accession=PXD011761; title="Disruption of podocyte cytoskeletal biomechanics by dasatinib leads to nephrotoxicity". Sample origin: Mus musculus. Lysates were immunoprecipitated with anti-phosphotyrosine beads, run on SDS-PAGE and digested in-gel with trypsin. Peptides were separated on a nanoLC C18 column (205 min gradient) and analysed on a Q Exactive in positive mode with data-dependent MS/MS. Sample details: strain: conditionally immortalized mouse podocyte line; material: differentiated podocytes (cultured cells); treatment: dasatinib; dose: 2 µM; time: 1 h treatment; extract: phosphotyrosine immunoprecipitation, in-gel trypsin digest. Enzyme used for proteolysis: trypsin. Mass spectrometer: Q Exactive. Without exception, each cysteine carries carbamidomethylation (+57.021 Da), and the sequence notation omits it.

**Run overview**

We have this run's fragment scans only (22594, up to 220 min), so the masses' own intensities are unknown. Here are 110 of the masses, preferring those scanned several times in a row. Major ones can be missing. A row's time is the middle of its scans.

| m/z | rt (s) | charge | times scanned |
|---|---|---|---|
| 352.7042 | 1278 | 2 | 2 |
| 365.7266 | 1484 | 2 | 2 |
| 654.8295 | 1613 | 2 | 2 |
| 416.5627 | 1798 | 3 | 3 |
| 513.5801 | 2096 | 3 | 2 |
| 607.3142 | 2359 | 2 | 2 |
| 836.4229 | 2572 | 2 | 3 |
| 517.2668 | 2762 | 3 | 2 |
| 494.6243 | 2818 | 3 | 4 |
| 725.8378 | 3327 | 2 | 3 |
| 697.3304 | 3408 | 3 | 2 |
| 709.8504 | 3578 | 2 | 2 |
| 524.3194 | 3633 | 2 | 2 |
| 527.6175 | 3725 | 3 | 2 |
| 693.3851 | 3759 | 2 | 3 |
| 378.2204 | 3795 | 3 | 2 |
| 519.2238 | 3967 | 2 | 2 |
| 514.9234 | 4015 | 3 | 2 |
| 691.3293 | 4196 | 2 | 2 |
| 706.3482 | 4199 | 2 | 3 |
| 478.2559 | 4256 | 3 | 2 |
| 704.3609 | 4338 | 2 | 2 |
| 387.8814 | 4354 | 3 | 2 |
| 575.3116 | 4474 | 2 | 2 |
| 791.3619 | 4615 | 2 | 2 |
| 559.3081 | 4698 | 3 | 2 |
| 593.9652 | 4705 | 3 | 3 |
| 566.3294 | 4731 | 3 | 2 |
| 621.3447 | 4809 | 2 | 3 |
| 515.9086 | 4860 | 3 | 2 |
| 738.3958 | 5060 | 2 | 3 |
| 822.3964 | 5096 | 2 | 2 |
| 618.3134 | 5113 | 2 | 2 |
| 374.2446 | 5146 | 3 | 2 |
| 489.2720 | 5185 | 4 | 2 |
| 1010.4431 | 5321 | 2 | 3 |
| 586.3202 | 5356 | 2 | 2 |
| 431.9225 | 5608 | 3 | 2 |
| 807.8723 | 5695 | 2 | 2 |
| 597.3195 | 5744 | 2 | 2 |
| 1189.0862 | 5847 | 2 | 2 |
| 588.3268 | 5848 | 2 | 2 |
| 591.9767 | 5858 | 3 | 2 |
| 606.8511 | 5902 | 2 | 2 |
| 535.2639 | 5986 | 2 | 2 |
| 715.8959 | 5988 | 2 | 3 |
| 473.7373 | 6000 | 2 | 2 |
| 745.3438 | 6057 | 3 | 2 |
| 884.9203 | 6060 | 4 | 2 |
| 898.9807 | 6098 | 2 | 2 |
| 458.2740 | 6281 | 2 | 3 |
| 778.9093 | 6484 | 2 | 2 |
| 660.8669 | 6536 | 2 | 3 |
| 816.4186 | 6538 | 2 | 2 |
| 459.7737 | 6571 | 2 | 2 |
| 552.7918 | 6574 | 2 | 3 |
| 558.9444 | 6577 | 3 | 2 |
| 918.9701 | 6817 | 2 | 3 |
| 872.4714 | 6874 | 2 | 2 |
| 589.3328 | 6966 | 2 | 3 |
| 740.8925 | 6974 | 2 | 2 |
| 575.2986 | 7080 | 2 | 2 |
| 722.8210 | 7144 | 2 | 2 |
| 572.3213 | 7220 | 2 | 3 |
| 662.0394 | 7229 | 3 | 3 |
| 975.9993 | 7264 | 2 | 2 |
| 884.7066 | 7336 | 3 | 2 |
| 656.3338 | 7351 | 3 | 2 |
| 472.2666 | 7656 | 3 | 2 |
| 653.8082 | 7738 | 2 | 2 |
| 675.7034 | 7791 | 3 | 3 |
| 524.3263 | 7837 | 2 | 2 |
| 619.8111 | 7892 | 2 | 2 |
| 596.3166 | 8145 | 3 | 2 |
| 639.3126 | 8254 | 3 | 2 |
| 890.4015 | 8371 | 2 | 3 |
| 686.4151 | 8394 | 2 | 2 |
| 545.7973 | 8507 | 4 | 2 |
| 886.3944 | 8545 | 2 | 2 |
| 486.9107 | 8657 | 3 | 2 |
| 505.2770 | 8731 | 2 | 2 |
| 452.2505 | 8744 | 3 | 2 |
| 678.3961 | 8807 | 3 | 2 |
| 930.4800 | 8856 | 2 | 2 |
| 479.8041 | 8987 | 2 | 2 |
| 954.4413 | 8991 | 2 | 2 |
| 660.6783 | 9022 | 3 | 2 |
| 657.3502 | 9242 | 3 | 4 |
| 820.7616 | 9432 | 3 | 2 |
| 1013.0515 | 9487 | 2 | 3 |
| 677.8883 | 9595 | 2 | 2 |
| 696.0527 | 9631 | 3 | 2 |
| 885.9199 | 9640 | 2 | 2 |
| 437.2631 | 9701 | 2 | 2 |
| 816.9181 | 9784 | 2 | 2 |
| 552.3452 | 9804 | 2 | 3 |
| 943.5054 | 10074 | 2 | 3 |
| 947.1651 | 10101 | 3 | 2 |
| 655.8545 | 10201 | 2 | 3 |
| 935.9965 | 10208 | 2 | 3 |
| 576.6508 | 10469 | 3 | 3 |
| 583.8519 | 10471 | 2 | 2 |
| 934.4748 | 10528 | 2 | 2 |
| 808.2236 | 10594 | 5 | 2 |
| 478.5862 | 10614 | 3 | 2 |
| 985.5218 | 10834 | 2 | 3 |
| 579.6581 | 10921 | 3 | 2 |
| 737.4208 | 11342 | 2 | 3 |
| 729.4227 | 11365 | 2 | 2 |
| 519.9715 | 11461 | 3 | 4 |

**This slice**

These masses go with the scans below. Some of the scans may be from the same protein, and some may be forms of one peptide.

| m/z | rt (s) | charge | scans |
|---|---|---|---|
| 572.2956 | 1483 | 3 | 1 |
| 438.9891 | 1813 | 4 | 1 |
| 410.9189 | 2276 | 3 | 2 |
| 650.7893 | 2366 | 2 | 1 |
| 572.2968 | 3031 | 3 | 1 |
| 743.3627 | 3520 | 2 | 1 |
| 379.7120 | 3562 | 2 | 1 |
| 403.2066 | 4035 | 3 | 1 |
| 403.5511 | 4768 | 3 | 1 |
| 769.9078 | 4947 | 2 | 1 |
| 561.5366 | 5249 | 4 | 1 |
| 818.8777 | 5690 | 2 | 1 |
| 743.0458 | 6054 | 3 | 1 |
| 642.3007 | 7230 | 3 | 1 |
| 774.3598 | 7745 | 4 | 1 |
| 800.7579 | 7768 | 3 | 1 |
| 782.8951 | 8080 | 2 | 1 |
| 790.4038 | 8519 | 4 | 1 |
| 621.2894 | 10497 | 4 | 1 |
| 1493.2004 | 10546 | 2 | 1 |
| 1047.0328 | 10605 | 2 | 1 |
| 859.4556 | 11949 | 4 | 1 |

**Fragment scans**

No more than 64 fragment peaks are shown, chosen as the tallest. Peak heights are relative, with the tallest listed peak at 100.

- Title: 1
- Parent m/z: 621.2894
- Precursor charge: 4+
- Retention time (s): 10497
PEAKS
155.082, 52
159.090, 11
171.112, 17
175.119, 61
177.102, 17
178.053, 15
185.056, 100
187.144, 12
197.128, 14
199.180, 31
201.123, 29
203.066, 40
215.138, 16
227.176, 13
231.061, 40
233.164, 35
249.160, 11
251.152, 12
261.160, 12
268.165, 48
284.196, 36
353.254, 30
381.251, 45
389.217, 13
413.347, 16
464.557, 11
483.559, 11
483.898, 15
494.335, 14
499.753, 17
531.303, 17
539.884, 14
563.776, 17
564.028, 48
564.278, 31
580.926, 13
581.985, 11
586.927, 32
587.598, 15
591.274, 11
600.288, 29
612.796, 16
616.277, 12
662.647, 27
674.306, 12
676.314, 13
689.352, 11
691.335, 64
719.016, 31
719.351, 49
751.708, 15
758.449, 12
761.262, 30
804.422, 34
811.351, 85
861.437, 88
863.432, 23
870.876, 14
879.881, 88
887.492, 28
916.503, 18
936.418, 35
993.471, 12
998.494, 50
Leading candidate: DDPGILIHSCNFDHGLCGWIR (0.99)
Fragment ions:
175.119,y1 +R
531.303,y4 +GWI
691.335,y5 +C
804.422,y6 +L
998.494,y8 +HG
499.753,y8^2
879.881,y14^2
586.927,y14^3
936.418,y15^2 +I
719.016,y18^3 +GIL
563.776,y19^4 +P
231.061,b2 +DD
861.437,b8
811.351,b14^2
674.306,y5-17
870.876,y14-18^2
676.314,b12-18^2
203.066,a2
155.082,internal-PG
171.112,internal-GI
199.180,internal-IL-28
227.176,internal-IL
251.152,internal-IH
268.165,internal-PGI
284.196,internal-GIL
381.251,internal-PGIL
494.335,internal-PGILI
159.090,W immonium
719.351,y18^3 M+1

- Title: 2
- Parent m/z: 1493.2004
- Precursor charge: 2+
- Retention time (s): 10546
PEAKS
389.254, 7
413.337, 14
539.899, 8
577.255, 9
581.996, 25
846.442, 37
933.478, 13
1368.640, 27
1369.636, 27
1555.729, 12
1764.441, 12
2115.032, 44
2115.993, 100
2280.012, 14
Leading candidate: SSLGLSYYPTSSTSSVSSSSSSPSSWLTR (0.60)
Fragment ions:
389.254,y3 +LTR
846.442,y7
933.478,y8 +S
1368.640,y13
1369.636,y13 M+1

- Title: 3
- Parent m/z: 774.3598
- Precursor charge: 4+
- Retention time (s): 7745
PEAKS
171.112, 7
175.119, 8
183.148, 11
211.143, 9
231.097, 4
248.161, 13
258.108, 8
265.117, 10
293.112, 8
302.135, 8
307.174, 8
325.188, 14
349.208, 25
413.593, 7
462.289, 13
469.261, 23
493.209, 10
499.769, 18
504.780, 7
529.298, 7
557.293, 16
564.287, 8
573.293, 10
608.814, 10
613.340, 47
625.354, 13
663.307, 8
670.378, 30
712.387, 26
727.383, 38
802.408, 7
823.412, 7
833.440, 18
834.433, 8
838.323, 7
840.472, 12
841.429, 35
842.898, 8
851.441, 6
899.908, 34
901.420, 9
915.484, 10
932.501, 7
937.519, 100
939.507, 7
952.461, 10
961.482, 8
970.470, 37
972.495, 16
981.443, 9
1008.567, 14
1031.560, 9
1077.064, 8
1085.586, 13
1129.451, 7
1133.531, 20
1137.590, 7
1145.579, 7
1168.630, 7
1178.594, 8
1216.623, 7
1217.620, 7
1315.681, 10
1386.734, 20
Leading candidate: KEDALLYQSKDYNDDYYEESYLTTK (0.99)
Fragment ions:
248.161,y2 +TK
349.208,y3 +T
462.289,y4 +L
625.354,y5 +Y
712.387,y6 +S
841.429,y7 +E
970.470,y8 +E
1133.531,y9 +Y
557.293,b5
670.378,b6 +L
833.440,b7 +Y
899.908,b15^2
981.443,b16^2 +Y
823.412,y7-18
952.461,y8-18
529.298,a5

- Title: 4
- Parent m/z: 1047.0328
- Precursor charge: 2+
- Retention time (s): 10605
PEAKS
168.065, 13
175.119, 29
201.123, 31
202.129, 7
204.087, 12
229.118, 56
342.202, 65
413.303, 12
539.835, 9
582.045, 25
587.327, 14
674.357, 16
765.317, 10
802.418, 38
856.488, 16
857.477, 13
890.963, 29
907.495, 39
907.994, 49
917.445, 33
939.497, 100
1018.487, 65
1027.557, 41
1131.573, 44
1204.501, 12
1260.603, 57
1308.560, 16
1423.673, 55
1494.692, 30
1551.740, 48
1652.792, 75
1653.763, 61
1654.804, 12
Leading candidate: DLLVTGAYEITDQSGGAGGLR (0.99)
Fragment ions:
175.119,y1 +R
587.327,y7
674.357,y8 +S
802.418,y9 +Q
917.445,y10 +D
1018.487,y11 +T
1131.573,y12 +I
1260.603,y13 +E
1423.673,y14 +Y
1551.740,y16 +GA
1652.792,y17 +T
229.118,b2 +DL
342.202,b3 +L
201.123,a2
202.129,a2 M+1

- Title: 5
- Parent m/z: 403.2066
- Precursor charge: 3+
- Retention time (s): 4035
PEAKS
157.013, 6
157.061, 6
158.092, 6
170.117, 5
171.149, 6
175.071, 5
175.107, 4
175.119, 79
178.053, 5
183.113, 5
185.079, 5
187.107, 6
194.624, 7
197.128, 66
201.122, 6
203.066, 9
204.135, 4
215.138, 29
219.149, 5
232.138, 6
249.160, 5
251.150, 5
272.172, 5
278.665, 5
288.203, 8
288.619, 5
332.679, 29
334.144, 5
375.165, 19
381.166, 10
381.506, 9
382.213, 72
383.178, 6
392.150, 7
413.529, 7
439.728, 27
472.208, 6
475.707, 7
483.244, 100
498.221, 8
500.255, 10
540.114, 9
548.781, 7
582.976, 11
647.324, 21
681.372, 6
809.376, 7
Leading candidate: EISDVFEGRR (0.99)
Fragment ions:
175.119,y1 +R
194.624,y3^2 +GR
332.679,y5^2 +FE
382.213,y6^2 +V
439.728,y7^2 +D
483.244,y8^2 +S
158.092,y1-17
500.255,y4-17
647.324,y5-17
215.138,a2
175.071,internal-SD-28
183.113,internal-IS-18
201.122,internal-IS
203.066,internal-SD

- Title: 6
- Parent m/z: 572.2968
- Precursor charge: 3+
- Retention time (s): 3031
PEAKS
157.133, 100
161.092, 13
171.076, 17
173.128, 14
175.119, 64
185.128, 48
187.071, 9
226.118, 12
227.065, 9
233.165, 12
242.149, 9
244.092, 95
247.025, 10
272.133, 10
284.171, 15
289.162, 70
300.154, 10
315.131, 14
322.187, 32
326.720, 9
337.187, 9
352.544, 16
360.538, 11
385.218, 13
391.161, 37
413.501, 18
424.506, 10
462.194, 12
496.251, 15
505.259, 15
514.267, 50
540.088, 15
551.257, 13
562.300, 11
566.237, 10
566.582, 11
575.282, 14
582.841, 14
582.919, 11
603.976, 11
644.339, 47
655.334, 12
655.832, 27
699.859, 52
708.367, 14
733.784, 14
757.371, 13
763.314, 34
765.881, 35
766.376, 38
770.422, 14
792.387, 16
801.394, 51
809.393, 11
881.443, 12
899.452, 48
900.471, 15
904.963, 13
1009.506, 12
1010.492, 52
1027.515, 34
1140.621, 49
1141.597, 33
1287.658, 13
Leading candidate: LADQFLQEQKETHK (0.99)
Fragment ions:
284.171,y2 +HK
385.218,y3 +T
514.267,y4 +E
770.422,y6 +QK
899.452,y7 +E
1027.515,y8 +Q
1287.658,y10 +FL
644.339,y10^2
708.367,y11^2 +Q
765.881,y12^2 +D
801.394,y13^2 +A
185.128,b2 +LA
300.154,b3 +D
575.282,b5 +QF
496.251,y4-18
881.443,y7-18
1009.506,y8-18
1010.492,y8-17
505.259,y8-18^2
699.859,y11-17^2
757.371,y12-17^2
792.387,y13-18^2
157.133,a2
187.071,internal-AD
242.149,internal-LQ
244.092,internal-DQ
315.131,internal-ADQ
391.161,internal-DQF
462.194,internal-ADQF
766.376,y12^2 M+1

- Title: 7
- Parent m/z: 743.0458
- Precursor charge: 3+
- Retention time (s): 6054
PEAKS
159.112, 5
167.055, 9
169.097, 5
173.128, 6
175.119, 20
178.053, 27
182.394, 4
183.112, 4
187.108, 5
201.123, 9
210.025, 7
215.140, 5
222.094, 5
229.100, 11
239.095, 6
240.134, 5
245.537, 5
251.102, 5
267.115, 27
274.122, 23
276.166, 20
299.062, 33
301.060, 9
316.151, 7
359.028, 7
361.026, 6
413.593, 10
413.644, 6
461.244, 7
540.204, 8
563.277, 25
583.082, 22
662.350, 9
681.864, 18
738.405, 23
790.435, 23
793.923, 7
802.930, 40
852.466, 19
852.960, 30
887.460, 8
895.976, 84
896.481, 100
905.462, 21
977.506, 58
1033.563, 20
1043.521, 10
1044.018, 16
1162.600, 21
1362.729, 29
Leading candidate: AAMYSVEITVEKDKVTGETR (0.99)
Fragment ions:
175.119,y1 +R
276.166,y2 +T
563.277,y5 +TGE
662.350,y6 +V
790.435,y7 +K
905.462,y8 +D
1033.563,y9 +K
1162.600,y10 +E
1362.729,y12 +TV
681.864,y12^2
738.405,y13^2 +I
802.930,y14^2 +E
852.466,y15^2 +V
895.976,y16^2 +S
977.506,y17^2 +Y
274.122,b3 +AAM
887.460,y8-18
793.923,y14-18^2
159.112,internal-SV-28
169.097,internal-SV-18
173.128,internal-TV-28
183.112,internal-TV-18
187.108,internal-SV
201.123,internal-TV
215.140,internal-IT
251.102,internal-YS
316.151,internal-SVE
852.960,y15^2 M+1
896.481,y16^2 M+1

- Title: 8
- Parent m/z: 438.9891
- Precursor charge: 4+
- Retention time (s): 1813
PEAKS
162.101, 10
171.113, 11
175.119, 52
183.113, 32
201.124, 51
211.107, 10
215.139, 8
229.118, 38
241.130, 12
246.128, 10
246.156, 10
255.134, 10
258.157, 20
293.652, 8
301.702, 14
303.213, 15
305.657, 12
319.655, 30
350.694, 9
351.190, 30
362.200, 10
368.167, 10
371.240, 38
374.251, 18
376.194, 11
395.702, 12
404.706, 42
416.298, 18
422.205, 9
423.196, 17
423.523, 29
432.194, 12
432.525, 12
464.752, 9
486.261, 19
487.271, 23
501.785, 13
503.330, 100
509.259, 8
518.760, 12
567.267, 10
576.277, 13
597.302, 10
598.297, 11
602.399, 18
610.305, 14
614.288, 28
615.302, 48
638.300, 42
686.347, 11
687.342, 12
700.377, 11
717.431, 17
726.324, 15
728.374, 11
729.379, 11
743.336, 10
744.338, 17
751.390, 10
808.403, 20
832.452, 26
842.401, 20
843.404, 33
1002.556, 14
Leading candidate: RGHTGEIGLDDVSLKR (0.99)
Fragment ions:
175.119,y1 +R
303.213,y2 +K
416.298,y3 +L
503.330,y4 +S
602.399,y5 +V
301.702,y5^2
717.431,y6 +D
832.452,y7 +D
1002.556,y9 +GL
501.785,y9^2
351.190,b3 +RGH
509.259,b5 +TG
255.134,b5^2
638.300,b6 +E
319.655,b6^2
751.390,b7 +I
376.194,b7^2
808.403,b8 +G
404.706,b8^2
518.760,b10^2 +LD
576.277,b11^2 +D
246.128,b5-18^2
395.702,b8-18^2
567.267,b11-18^2
610.305,a6
171.113,internal-IG
183.113,internal-SL-18
201.124,internal-SL
229.118,internal-LD

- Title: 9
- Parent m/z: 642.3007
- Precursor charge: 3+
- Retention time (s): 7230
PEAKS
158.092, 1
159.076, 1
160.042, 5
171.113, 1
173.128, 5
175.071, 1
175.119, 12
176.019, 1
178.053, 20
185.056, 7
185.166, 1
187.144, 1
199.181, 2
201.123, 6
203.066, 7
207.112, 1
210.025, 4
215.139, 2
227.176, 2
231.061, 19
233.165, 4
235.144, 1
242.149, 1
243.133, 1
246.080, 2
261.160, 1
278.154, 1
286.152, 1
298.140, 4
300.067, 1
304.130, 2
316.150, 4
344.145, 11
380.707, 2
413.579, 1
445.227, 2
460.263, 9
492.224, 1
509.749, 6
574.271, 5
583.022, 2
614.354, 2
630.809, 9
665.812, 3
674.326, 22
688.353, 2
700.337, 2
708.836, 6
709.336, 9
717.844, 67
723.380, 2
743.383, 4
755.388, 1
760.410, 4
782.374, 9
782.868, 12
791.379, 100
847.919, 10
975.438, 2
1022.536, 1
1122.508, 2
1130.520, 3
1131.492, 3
Leading candidate: DDIFSSLEEEGKDRER (0.99)
Fragment ions:
175.119,y1 +R
460.263,y3 +RE
760.410,y6 +GKD
380.707,y6^2
445.227,y7^2 +E
509.749,y8^2 +E
574.271,y9^2 +E
630.809,y10^2 +L
674.326,y11^2 +S
717.844,y12^2 +S
791.379,y13^2 +F
847.919,y14^2 +I
231.061,b2 +DD
344.145,b3 +I
158.092,y1-17
286.152,y2-18
743.383,y6-17
665.812,y11-17^2
708.836,y12-18^2
709.336,y12-17^2
782.374,y13-18^2
782.868,y13-17^2
203.066,a2
316.150,a3
173.128,internal-SL-28
175.071,internal-SS
201.123,internal-SL
215.139,internal-LE-28
233.165,internal-IF-28
243.133,internal-LE
261.160,internal-IF

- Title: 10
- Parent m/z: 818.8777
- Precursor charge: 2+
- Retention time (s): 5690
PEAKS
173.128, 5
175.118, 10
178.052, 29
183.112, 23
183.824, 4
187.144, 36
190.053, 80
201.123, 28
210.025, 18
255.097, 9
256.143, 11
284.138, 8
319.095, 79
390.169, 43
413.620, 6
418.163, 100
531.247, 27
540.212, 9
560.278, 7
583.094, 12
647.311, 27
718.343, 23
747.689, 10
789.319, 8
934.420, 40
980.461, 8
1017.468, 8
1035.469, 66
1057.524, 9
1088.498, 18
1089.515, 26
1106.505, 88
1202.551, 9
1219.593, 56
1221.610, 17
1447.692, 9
Leading candidate: [+42.0106]-M[+15.9949]EVLATDTASQQER (0.99)
Fragment ions:
175.118,y1 +R
560.278,y4 +QQE
647.311,y5 +S
718.343,y6 +A
934.420,y8 +DT
1035.469,y9 +T
1106.505,y10 +A
1219.593,y11 +L
1447.692,y13 +EV
190.053,b1 +[+42.0106]-M[+15.9949]
319.095,b2 +E
418.163,b3 +V
531.247,b4 +L
1088.498,y10-18
255.097,b2-64
390.169,a3

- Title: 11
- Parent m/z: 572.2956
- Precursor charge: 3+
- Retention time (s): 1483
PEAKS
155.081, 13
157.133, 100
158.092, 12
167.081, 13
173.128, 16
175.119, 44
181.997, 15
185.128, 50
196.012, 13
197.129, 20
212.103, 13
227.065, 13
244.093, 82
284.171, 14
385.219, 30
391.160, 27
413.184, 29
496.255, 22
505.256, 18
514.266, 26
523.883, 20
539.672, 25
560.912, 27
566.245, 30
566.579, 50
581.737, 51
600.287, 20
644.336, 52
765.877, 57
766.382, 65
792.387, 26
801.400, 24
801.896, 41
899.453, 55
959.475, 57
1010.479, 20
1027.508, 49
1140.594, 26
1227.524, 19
The same precursor as scan 6, but 26 min earlier. Shared peaks include that scan's y2, y3, y4, y7, y8, y10^2, y12^2 and y13^2.
Leading candidate: LADQFLQEQKETHK (0.99)
Fragment ions:
284.171,y2 +HK
385.219,y3 +T
514.266,y4 +E
899.453,y7 +EQK
1027.508,y8 +Q
1140.594,y9 +L
644.336,y10^2 +F
765.877,y12^2 +DQ
801.400,y13^2 +A
185.128,b2 +LA
496.255,y4-18
1010.479,y8-17
505.256,y8-18^2
792.387,y13-18^2
157.133,a2
244.093,internal-DQ
391.160,internal-DQF
766.382,y12^2 M+1
801.896,y13^2 M+1

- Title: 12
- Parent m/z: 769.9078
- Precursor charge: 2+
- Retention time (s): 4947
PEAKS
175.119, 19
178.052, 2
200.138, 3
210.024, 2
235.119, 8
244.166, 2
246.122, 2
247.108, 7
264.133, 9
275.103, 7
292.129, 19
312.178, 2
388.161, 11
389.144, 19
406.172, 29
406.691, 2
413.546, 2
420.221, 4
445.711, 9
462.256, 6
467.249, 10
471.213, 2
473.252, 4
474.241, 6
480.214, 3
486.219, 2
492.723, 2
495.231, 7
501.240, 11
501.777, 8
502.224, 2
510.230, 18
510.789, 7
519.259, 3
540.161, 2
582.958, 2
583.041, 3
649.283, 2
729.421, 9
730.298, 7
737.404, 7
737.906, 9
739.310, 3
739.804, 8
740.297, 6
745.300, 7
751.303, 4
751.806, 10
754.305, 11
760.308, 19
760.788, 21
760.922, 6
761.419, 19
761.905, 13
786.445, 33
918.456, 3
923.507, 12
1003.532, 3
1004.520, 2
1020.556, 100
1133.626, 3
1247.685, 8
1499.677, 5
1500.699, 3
Leading candidate: QYNIPHGPIVGSTR (0.99)
Fragment ions:
175.119,y1 +R
420.221,y4 +GST
729.421,y7 +PIV
786.445,y8 +G
923.507,y9 +H
462.256,y9^2
1020.556,y10 +P
1247.685,y12 +NI
292.129,b2 +QY
406.172,b3 +N
519.259,b4 +I
1003.532,y10-17
501.777,y10-18^2
275.103,b2-17
388.161,b3-18
389.144,b3-17
501.240,b4-18
502.224,b4-17
445.711,b8-17^2
264.133,a2
235.119,internal-PH

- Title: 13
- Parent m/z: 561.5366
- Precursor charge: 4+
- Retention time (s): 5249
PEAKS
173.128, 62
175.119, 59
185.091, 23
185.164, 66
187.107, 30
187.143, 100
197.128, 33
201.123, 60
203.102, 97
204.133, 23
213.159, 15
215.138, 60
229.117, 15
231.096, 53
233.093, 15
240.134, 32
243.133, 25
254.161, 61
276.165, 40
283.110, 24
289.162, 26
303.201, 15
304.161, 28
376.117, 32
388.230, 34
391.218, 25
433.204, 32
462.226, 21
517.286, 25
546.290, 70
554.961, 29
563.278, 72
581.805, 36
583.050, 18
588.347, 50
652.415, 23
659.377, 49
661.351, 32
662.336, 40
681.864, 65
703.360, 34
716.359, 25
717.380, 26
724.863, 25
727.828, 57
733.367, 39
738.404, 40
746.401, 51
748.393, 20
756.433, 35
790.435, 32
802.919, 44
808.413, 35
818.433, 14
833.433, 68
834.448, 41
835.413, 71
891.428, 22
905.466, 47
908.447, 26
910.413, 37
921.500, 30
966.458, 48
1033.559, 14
Relative to scan 7, the neutral mass is about 16.00 Da heavier. The peaks in common include that scan's y5, y6, y7, y8, y9, y12^2, y13^2 and y14^2.
Leading candidate: AAM[+15.9949]YSVEITVEKDKVTGETR (0.99)
Fragment ions:
175.119,y1 +R
276.165,y2 +T
462.226,y4 +GE
563.278,y5 +T
662.336,y6 +V
790.435,y7 +K
905.466,y8 +D
1033.559,y9 +K
517.286,y9^2
581.805,y10^2 +E
681.864,y12^2 +TV
738.404,y13^2 +I
802.919,y14^2 +E

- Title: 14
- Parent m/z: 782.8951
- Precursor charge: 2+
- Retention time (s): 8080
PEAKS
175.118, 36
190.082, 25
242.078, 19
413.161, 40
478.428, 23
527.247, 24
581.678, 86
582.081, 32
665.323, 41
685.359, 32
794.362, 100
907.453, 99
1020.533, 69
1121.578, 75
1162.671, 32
Leading candidate: GSDALTLLEYPETR (0.90)
Fragment ions:
175.118,y1 +R
665.323,y5
794.362,y6 +E
907.453,y7 +L
1020.533,y8 +L
1121.578,y9 +T
242.078,b3-18
527.247,b6-18

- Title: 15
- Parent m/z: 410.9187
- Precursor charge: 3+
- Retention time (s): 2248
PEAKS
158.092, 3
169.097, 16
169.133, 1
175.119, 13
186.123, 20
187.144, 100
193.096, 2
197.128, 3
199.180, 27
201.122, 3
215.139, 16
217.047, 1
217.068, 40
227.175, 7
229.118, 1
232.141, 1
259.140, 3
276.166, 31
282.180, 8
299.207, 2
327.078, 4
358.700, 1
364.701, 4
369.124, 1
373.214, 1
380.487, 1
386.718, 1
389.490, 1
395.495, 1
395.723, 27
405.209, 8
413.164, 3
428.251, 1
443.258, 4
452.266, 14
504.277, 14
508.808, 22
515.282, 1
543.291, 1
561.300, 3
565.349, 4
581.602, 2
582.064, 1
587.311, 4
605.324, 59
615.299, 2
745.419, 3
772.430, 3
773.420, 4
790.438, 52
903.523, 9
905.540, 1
Leading candidate: TLILRAGVTMR (0.90)
Fragment ions:
175.119,y1 +R
790.438,y7
395.723,y7^2
903.523,y8 +L
452.266,y8^2
508.808,y9^2 +I
565.349,y10^2 +L
215.139,b2 +TL
299.207,b5^2 +ILR
158.092,y1-17
772.430,y7-18
773.420,y7-17
386.718,y7-18^2
443.258,y8-18^2
197.128,b2-18
187.144,a2
199.180,internal-LI-28
201.122,internal-VT
227.175,internal-LI

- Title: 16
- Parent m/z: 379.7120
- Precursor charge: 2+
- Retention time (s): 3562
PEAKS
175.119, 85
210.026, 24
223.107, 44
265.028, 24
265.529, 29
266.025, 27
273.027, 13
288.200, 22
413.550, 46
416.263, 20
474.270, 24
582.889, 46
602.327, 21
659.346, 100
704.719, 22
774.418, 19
Leading candidate: VGQELGR (0.99)
Fragment ions:
175.119,y1 +R
474.270,y4 +ELG
602.327,y5 +Q
659.346,y6 +G

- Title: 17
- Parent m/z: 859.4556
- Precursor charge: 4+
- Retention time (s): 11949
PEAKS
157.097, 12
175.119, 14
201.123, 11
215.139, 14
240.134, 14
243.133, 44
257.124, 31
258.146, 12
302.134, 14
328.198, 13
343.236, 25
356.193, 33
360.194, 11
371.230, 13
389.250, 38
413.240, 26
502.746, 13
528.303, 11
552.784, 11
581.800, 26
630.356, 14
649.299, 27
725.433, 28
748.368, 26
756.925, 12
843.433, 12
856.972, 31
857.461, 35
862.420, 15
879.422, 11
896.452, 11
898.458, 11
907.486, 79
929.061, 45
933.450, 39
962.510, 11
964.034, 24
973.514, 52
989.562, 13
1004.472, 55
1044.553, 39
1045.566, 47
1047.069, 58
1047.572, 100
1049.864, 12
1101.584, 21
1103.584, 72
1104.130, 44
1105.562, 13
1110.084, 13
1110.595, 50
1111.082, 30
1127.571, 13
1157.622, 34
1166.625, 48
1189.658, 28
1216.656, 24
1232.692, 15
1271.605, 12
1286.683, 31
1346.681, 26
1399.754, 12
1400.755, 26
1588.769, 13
Leading candidate: VGAGAPVYM[+15.9949]AAVLEYLTAEILELAGNAARDNKK (0.99)
Fragment ions:
389.250,y3 +NKK
973.514,y9
1044.553,y10 +A
1157.622,y11 +L
1286.683,y12 +E
1399.754,y13 +L
756.925,y14^2 +I
856.972,y16^2 +AE
907.486,y17^2 +T
964.034,y18^2 +L
1045.566,y19^2 +Y
1110.084,y20^2 +E
1166.625,y21^2 +L
157.097,b2 +VG
356.193,b5 +AGA
862.420,b9
933.450,b10 +A
1004.472,b11 +A
1216.656,b13 +VL
1101.584,y20-17^2
328.198,a5
257.124,internal-NAA
302.134,internal-TAE
360.194,internal-PVY
413.240,internal-AVLE
649.299,internal-PVYM[+15.9949]AA

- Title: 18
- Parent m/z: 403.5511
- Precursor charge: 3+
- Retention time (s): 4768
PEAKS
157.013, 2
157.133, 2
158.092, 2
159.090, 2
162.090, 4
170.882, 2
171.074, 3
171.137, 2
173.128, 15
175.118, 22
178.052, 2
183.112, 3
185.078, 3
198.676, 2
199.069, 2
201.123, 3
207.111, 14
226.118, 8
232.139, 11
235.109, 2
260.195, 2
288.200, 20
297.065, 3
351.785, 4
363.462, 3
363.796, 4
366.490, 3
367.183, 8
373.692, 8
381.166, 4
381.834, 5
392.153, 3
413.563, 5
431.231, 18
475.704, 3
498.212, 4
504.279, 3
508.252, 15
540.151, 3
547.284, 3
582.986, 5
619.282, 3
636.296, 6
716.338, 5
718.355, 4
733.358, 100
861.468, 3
Leading candidate: FSIKPQFEGR (0.99)
Fragment ions:
175.118,y1 +R
232.139,y2 +G
508.252,y4 +FE
733.358,y6 +PQ
367.183,y6^2
861.468,y7 +K
431.231,y7^2
235.109,b2 +FS
158.092,y1-17
619.282,y5-17
716.338,y6-17
207.111,a2
173.128,internal-SI-28
183.112,internal-SI-18
201.123,internal-SI
226.118,internal-PQ

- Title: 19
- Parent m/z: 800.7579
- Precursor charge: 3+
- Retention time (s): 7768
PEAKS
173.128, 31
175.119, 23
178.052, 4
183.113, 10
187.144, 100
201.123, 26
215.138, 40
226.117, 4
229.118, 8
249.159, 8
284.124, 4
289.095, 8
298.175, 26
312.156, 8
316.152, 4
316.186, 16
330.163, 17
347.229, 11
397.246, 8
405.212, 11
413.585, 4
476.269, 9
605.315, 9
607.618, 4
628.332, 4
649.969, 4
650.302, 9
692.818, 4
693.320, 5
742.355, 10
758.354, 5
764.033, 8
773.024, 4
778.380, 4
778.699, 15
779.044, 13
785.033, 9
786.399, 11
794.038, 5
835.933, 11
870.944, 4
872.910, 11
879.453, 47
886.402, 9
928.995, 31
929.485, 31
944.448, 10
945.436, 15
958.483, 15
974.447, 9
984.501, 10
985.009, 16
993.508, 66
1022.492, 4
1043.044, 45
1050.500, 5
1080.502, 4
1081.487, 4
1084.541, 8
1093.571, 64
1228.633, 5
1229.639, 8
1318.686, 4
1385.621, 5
Leading candidate: TLTVEVSVETIRNPQQEESLK (0.99)
Fragment ions:
347.229,y3 +SLK
476.269,y4 +E
605.315,y5 +E
958.483,y8 +PQQ
1228.633,y10 +RN
786.399,y13^2 +ETI
835.933,y14^2 +V
879.453,y15^2 +S
928.995,y16^2 +V
993.508,y17^2 +E
1043.044,y18^2 +V
1093.571,y19^2 +T
215.138,b2 +TL
316.186,b3 +T
870.944,y15-17^2
984.501,y17-18^2
985.009,y17-17^2
298.175,b3-18
397.246,b4-18
187.144,a2
173.128,internal-TV-28
183.113,internal-TV-18
201.123,internal-TV
226.117,internal-PQ
229.118,internal-VE
312.156,internal-TVE-18
316.152,internal-EVS
330.163,internal-TVE

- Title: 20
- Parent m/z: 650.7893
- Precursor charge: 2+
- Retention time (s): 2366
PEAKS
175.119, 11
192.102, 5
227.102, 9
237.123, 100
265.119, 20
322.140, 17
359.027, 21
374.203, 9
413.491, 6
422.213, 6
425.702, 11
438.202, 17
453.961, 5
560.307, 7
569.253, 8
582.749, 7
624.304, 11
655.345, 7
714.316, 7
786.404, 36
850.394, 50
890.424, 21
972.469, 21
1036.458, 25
Leading candidate: TYGEPESVGM[+15.9949]SK (0.90)
Fragment ions:
438.202,y4
624.304,y6 +SV
850.394,y8 +PE
425.702,y8^2
1036.458,y10 +GE
265.119,b2 +TY
322.140,b3 +G
374.203,y4-64
560.307,y6-64
786.404,y8-64
972.469,y10-64
237.123,a2
227.102,internal-EP

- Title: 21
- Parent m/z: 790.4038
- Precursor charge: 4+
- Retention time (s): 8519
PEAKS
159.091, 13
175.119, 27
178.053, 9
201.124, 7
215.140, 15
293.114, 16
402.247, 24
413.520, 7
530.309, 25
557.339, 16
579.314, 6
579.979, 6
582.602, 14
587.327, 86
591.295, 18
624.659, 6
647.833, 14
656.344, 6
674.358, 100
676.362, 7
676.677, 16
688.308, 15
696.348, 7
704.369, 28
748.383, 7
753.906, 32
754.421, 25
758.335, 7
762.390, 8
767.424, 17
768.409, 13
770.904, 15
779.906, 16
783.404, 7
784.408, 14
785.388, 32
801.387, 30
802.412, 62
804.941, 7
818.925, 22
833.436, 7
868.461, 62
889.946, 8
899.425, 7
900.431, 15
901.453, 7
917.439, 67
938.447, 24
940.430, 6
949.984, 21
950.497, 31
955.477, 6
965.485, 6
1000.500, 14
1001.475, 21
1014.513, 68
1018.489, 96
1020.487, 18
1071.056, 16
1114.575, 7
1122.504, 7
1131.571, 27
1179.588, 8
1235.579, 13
Against scan 4, the neutral mass is about 1065.54 Da heavier. The peaks in common include that scan's y1, y7, y8, y9, y10, y11 and y12.
Leading candidate: CLREEIHKDLLVTGAYEITDQSGGAGGLR (0.99)
Fragment ions:
175.119,y1 +R
402.247,y4 +GGL
530.309,y6 +GA
587.327,y7 +G
674.358,y8 +S
802.412,y9 +Q
917.439,y10 +D
1018.489,y11 +T
1131.571,y12 +I
1179.588,y23^2
688.308,b5
801.387,b6 +I
938.447,b7 +H
591.295,b9^2 +KD
647.833,b10^2 +L
704.369,b11^2 +L
753.906,b12^2 +V
868.461,b15^2 +TGA
579.314,b15^3
949.984,b16^2 +Y
1014.513,b17^2 +E
676.677,b17^3
1071.056,b18^2 +I
656.344,y8-18
784.408,y9-18
785.388,y9-17
899.425,y10-18
900.431,y10-17
1001.475,y11-17
201.124,internal-VT
215.140,internal-IT
293.114,internal-YE

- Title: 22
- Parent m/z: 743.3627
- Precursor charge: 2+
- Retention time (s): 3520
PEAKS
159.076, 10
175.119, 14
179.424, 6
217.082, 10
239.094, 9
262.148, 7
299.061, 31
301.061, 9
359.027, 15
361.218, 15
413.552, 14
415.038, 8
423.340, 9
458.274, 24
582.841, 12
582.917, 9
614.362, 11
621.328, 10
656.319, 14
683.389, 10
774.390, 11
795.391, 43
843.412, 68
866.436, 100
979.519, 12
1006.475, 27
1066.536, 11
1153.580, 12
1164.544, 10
Leading candidate: ASSSSSIASSYPVSR (0.99)
Fragment ions:
175.119,y1 +R
262.148,y2 +S
361.218,y3 +V
458.274,y4 +P
621.328,y5 +Y
795.391,y7 +SS
866.436,y8 +A
979.519,y9 +I
1066.536,y10 +S
1153.580,y11 +S
159.076,b2 +AS

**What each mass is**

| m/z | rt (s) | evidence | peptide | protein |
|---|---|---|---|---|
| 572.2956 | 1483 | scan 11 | LADQFLQEQKETHK | Golm2 |
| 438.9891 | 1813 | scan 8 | RGHTGEIGLDDVSLKR | Npnt |
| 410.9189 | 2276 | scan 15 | TLILRAGVTMR | Ttn |
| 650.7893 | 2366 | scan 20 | TYGEPESVGM[+15.9949]SK | Emd |
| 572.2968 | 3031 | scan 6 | LADQFLQEQKETHK | Golm2 |
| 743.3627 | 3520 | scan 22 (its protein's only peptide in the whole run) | ASSSSSIASSYPVSR | Arhgef17 (rests on one peptide) |
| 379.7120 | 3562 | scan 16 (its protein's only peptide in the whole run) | VGQELGR | Uncharacterized protein (Q8BSD7) (rests on one peptide) |
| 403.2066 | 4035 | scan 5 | EISDVFEGRR | Ctnnal1 |
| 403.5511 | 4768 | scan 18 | FSIKPQFEGR | Nol8 |
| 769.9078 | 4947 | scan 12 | QYNIPHGPIVGSTR | Emd |
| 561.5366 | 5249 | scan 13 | AAM[+15.9949]YSVEITVEKDKVTGETR | Palm |
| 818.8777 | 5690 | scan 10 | [+42.0106]-M[+15.9949]EVLATDTASQQER | Palm |
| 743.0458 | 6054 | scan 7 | AAMYSVEITVEKDKVTGETR | Palm |
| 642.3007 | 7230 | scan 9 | DDIFSSLEEEGKDRER | Emd |
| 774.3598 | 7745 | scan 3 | KEDALLYQSKDYNDDYYEESYLTTK | Emd |
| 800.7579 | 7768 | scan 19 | TLTVEVSVETIRNPQQEESLK | Bag2 |
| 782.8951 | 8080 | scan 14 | GSDALTLLEYPETR | Cdk5rap3 |
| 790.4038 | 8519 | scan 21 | CLREEIHKDLLVTGAYEITDQSGGAGGLR | Tmed10 |
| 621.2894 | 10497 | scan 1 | DDPGILIHSCNFDHGLCGWIR | Npnt |
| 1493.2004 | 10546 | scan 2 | SSLGLSYYPTSSTSSVSSSSSSPSSWLTR (uncertain) | Emd, if the peptide is right |
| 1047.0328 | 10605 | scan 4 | DLLVTGAYEITDQSGGAGGLR | Tmed10 |
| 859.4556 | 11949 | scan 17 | VGAGAPVYM[+15.9949]AAVLEYLTAEILELAGNAARDNKK | Hist2h2aa1 (or a close relative) |

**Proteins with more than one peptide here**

- Scans 1 and 8: 2 peptides of Nephronectin (Npnt, Q91V88). These scans cover residues 413-433 and 543-558 of its 561 residues.
- Scans 3, 9, 12 and 20: 4 peptides of Emerin (Emd, O08579). These scans cover residues 18-31, 80-116 and 137-152 of its 259 residues. Scan 2 may belong here too.
- Scans 4 and 21: 2 peptides of Transmembrane emp24 domain-containing protein 10 (Tmed10, Q9D1D4). These scans cover residues 43-71 of its 219 residues.
- Scans 7, 10 and 13: 2 peptides of Paralemmin-1 (Palm, Q9Z0P4). These scans cover residues 1-14 and 166-185 of its 383 residues.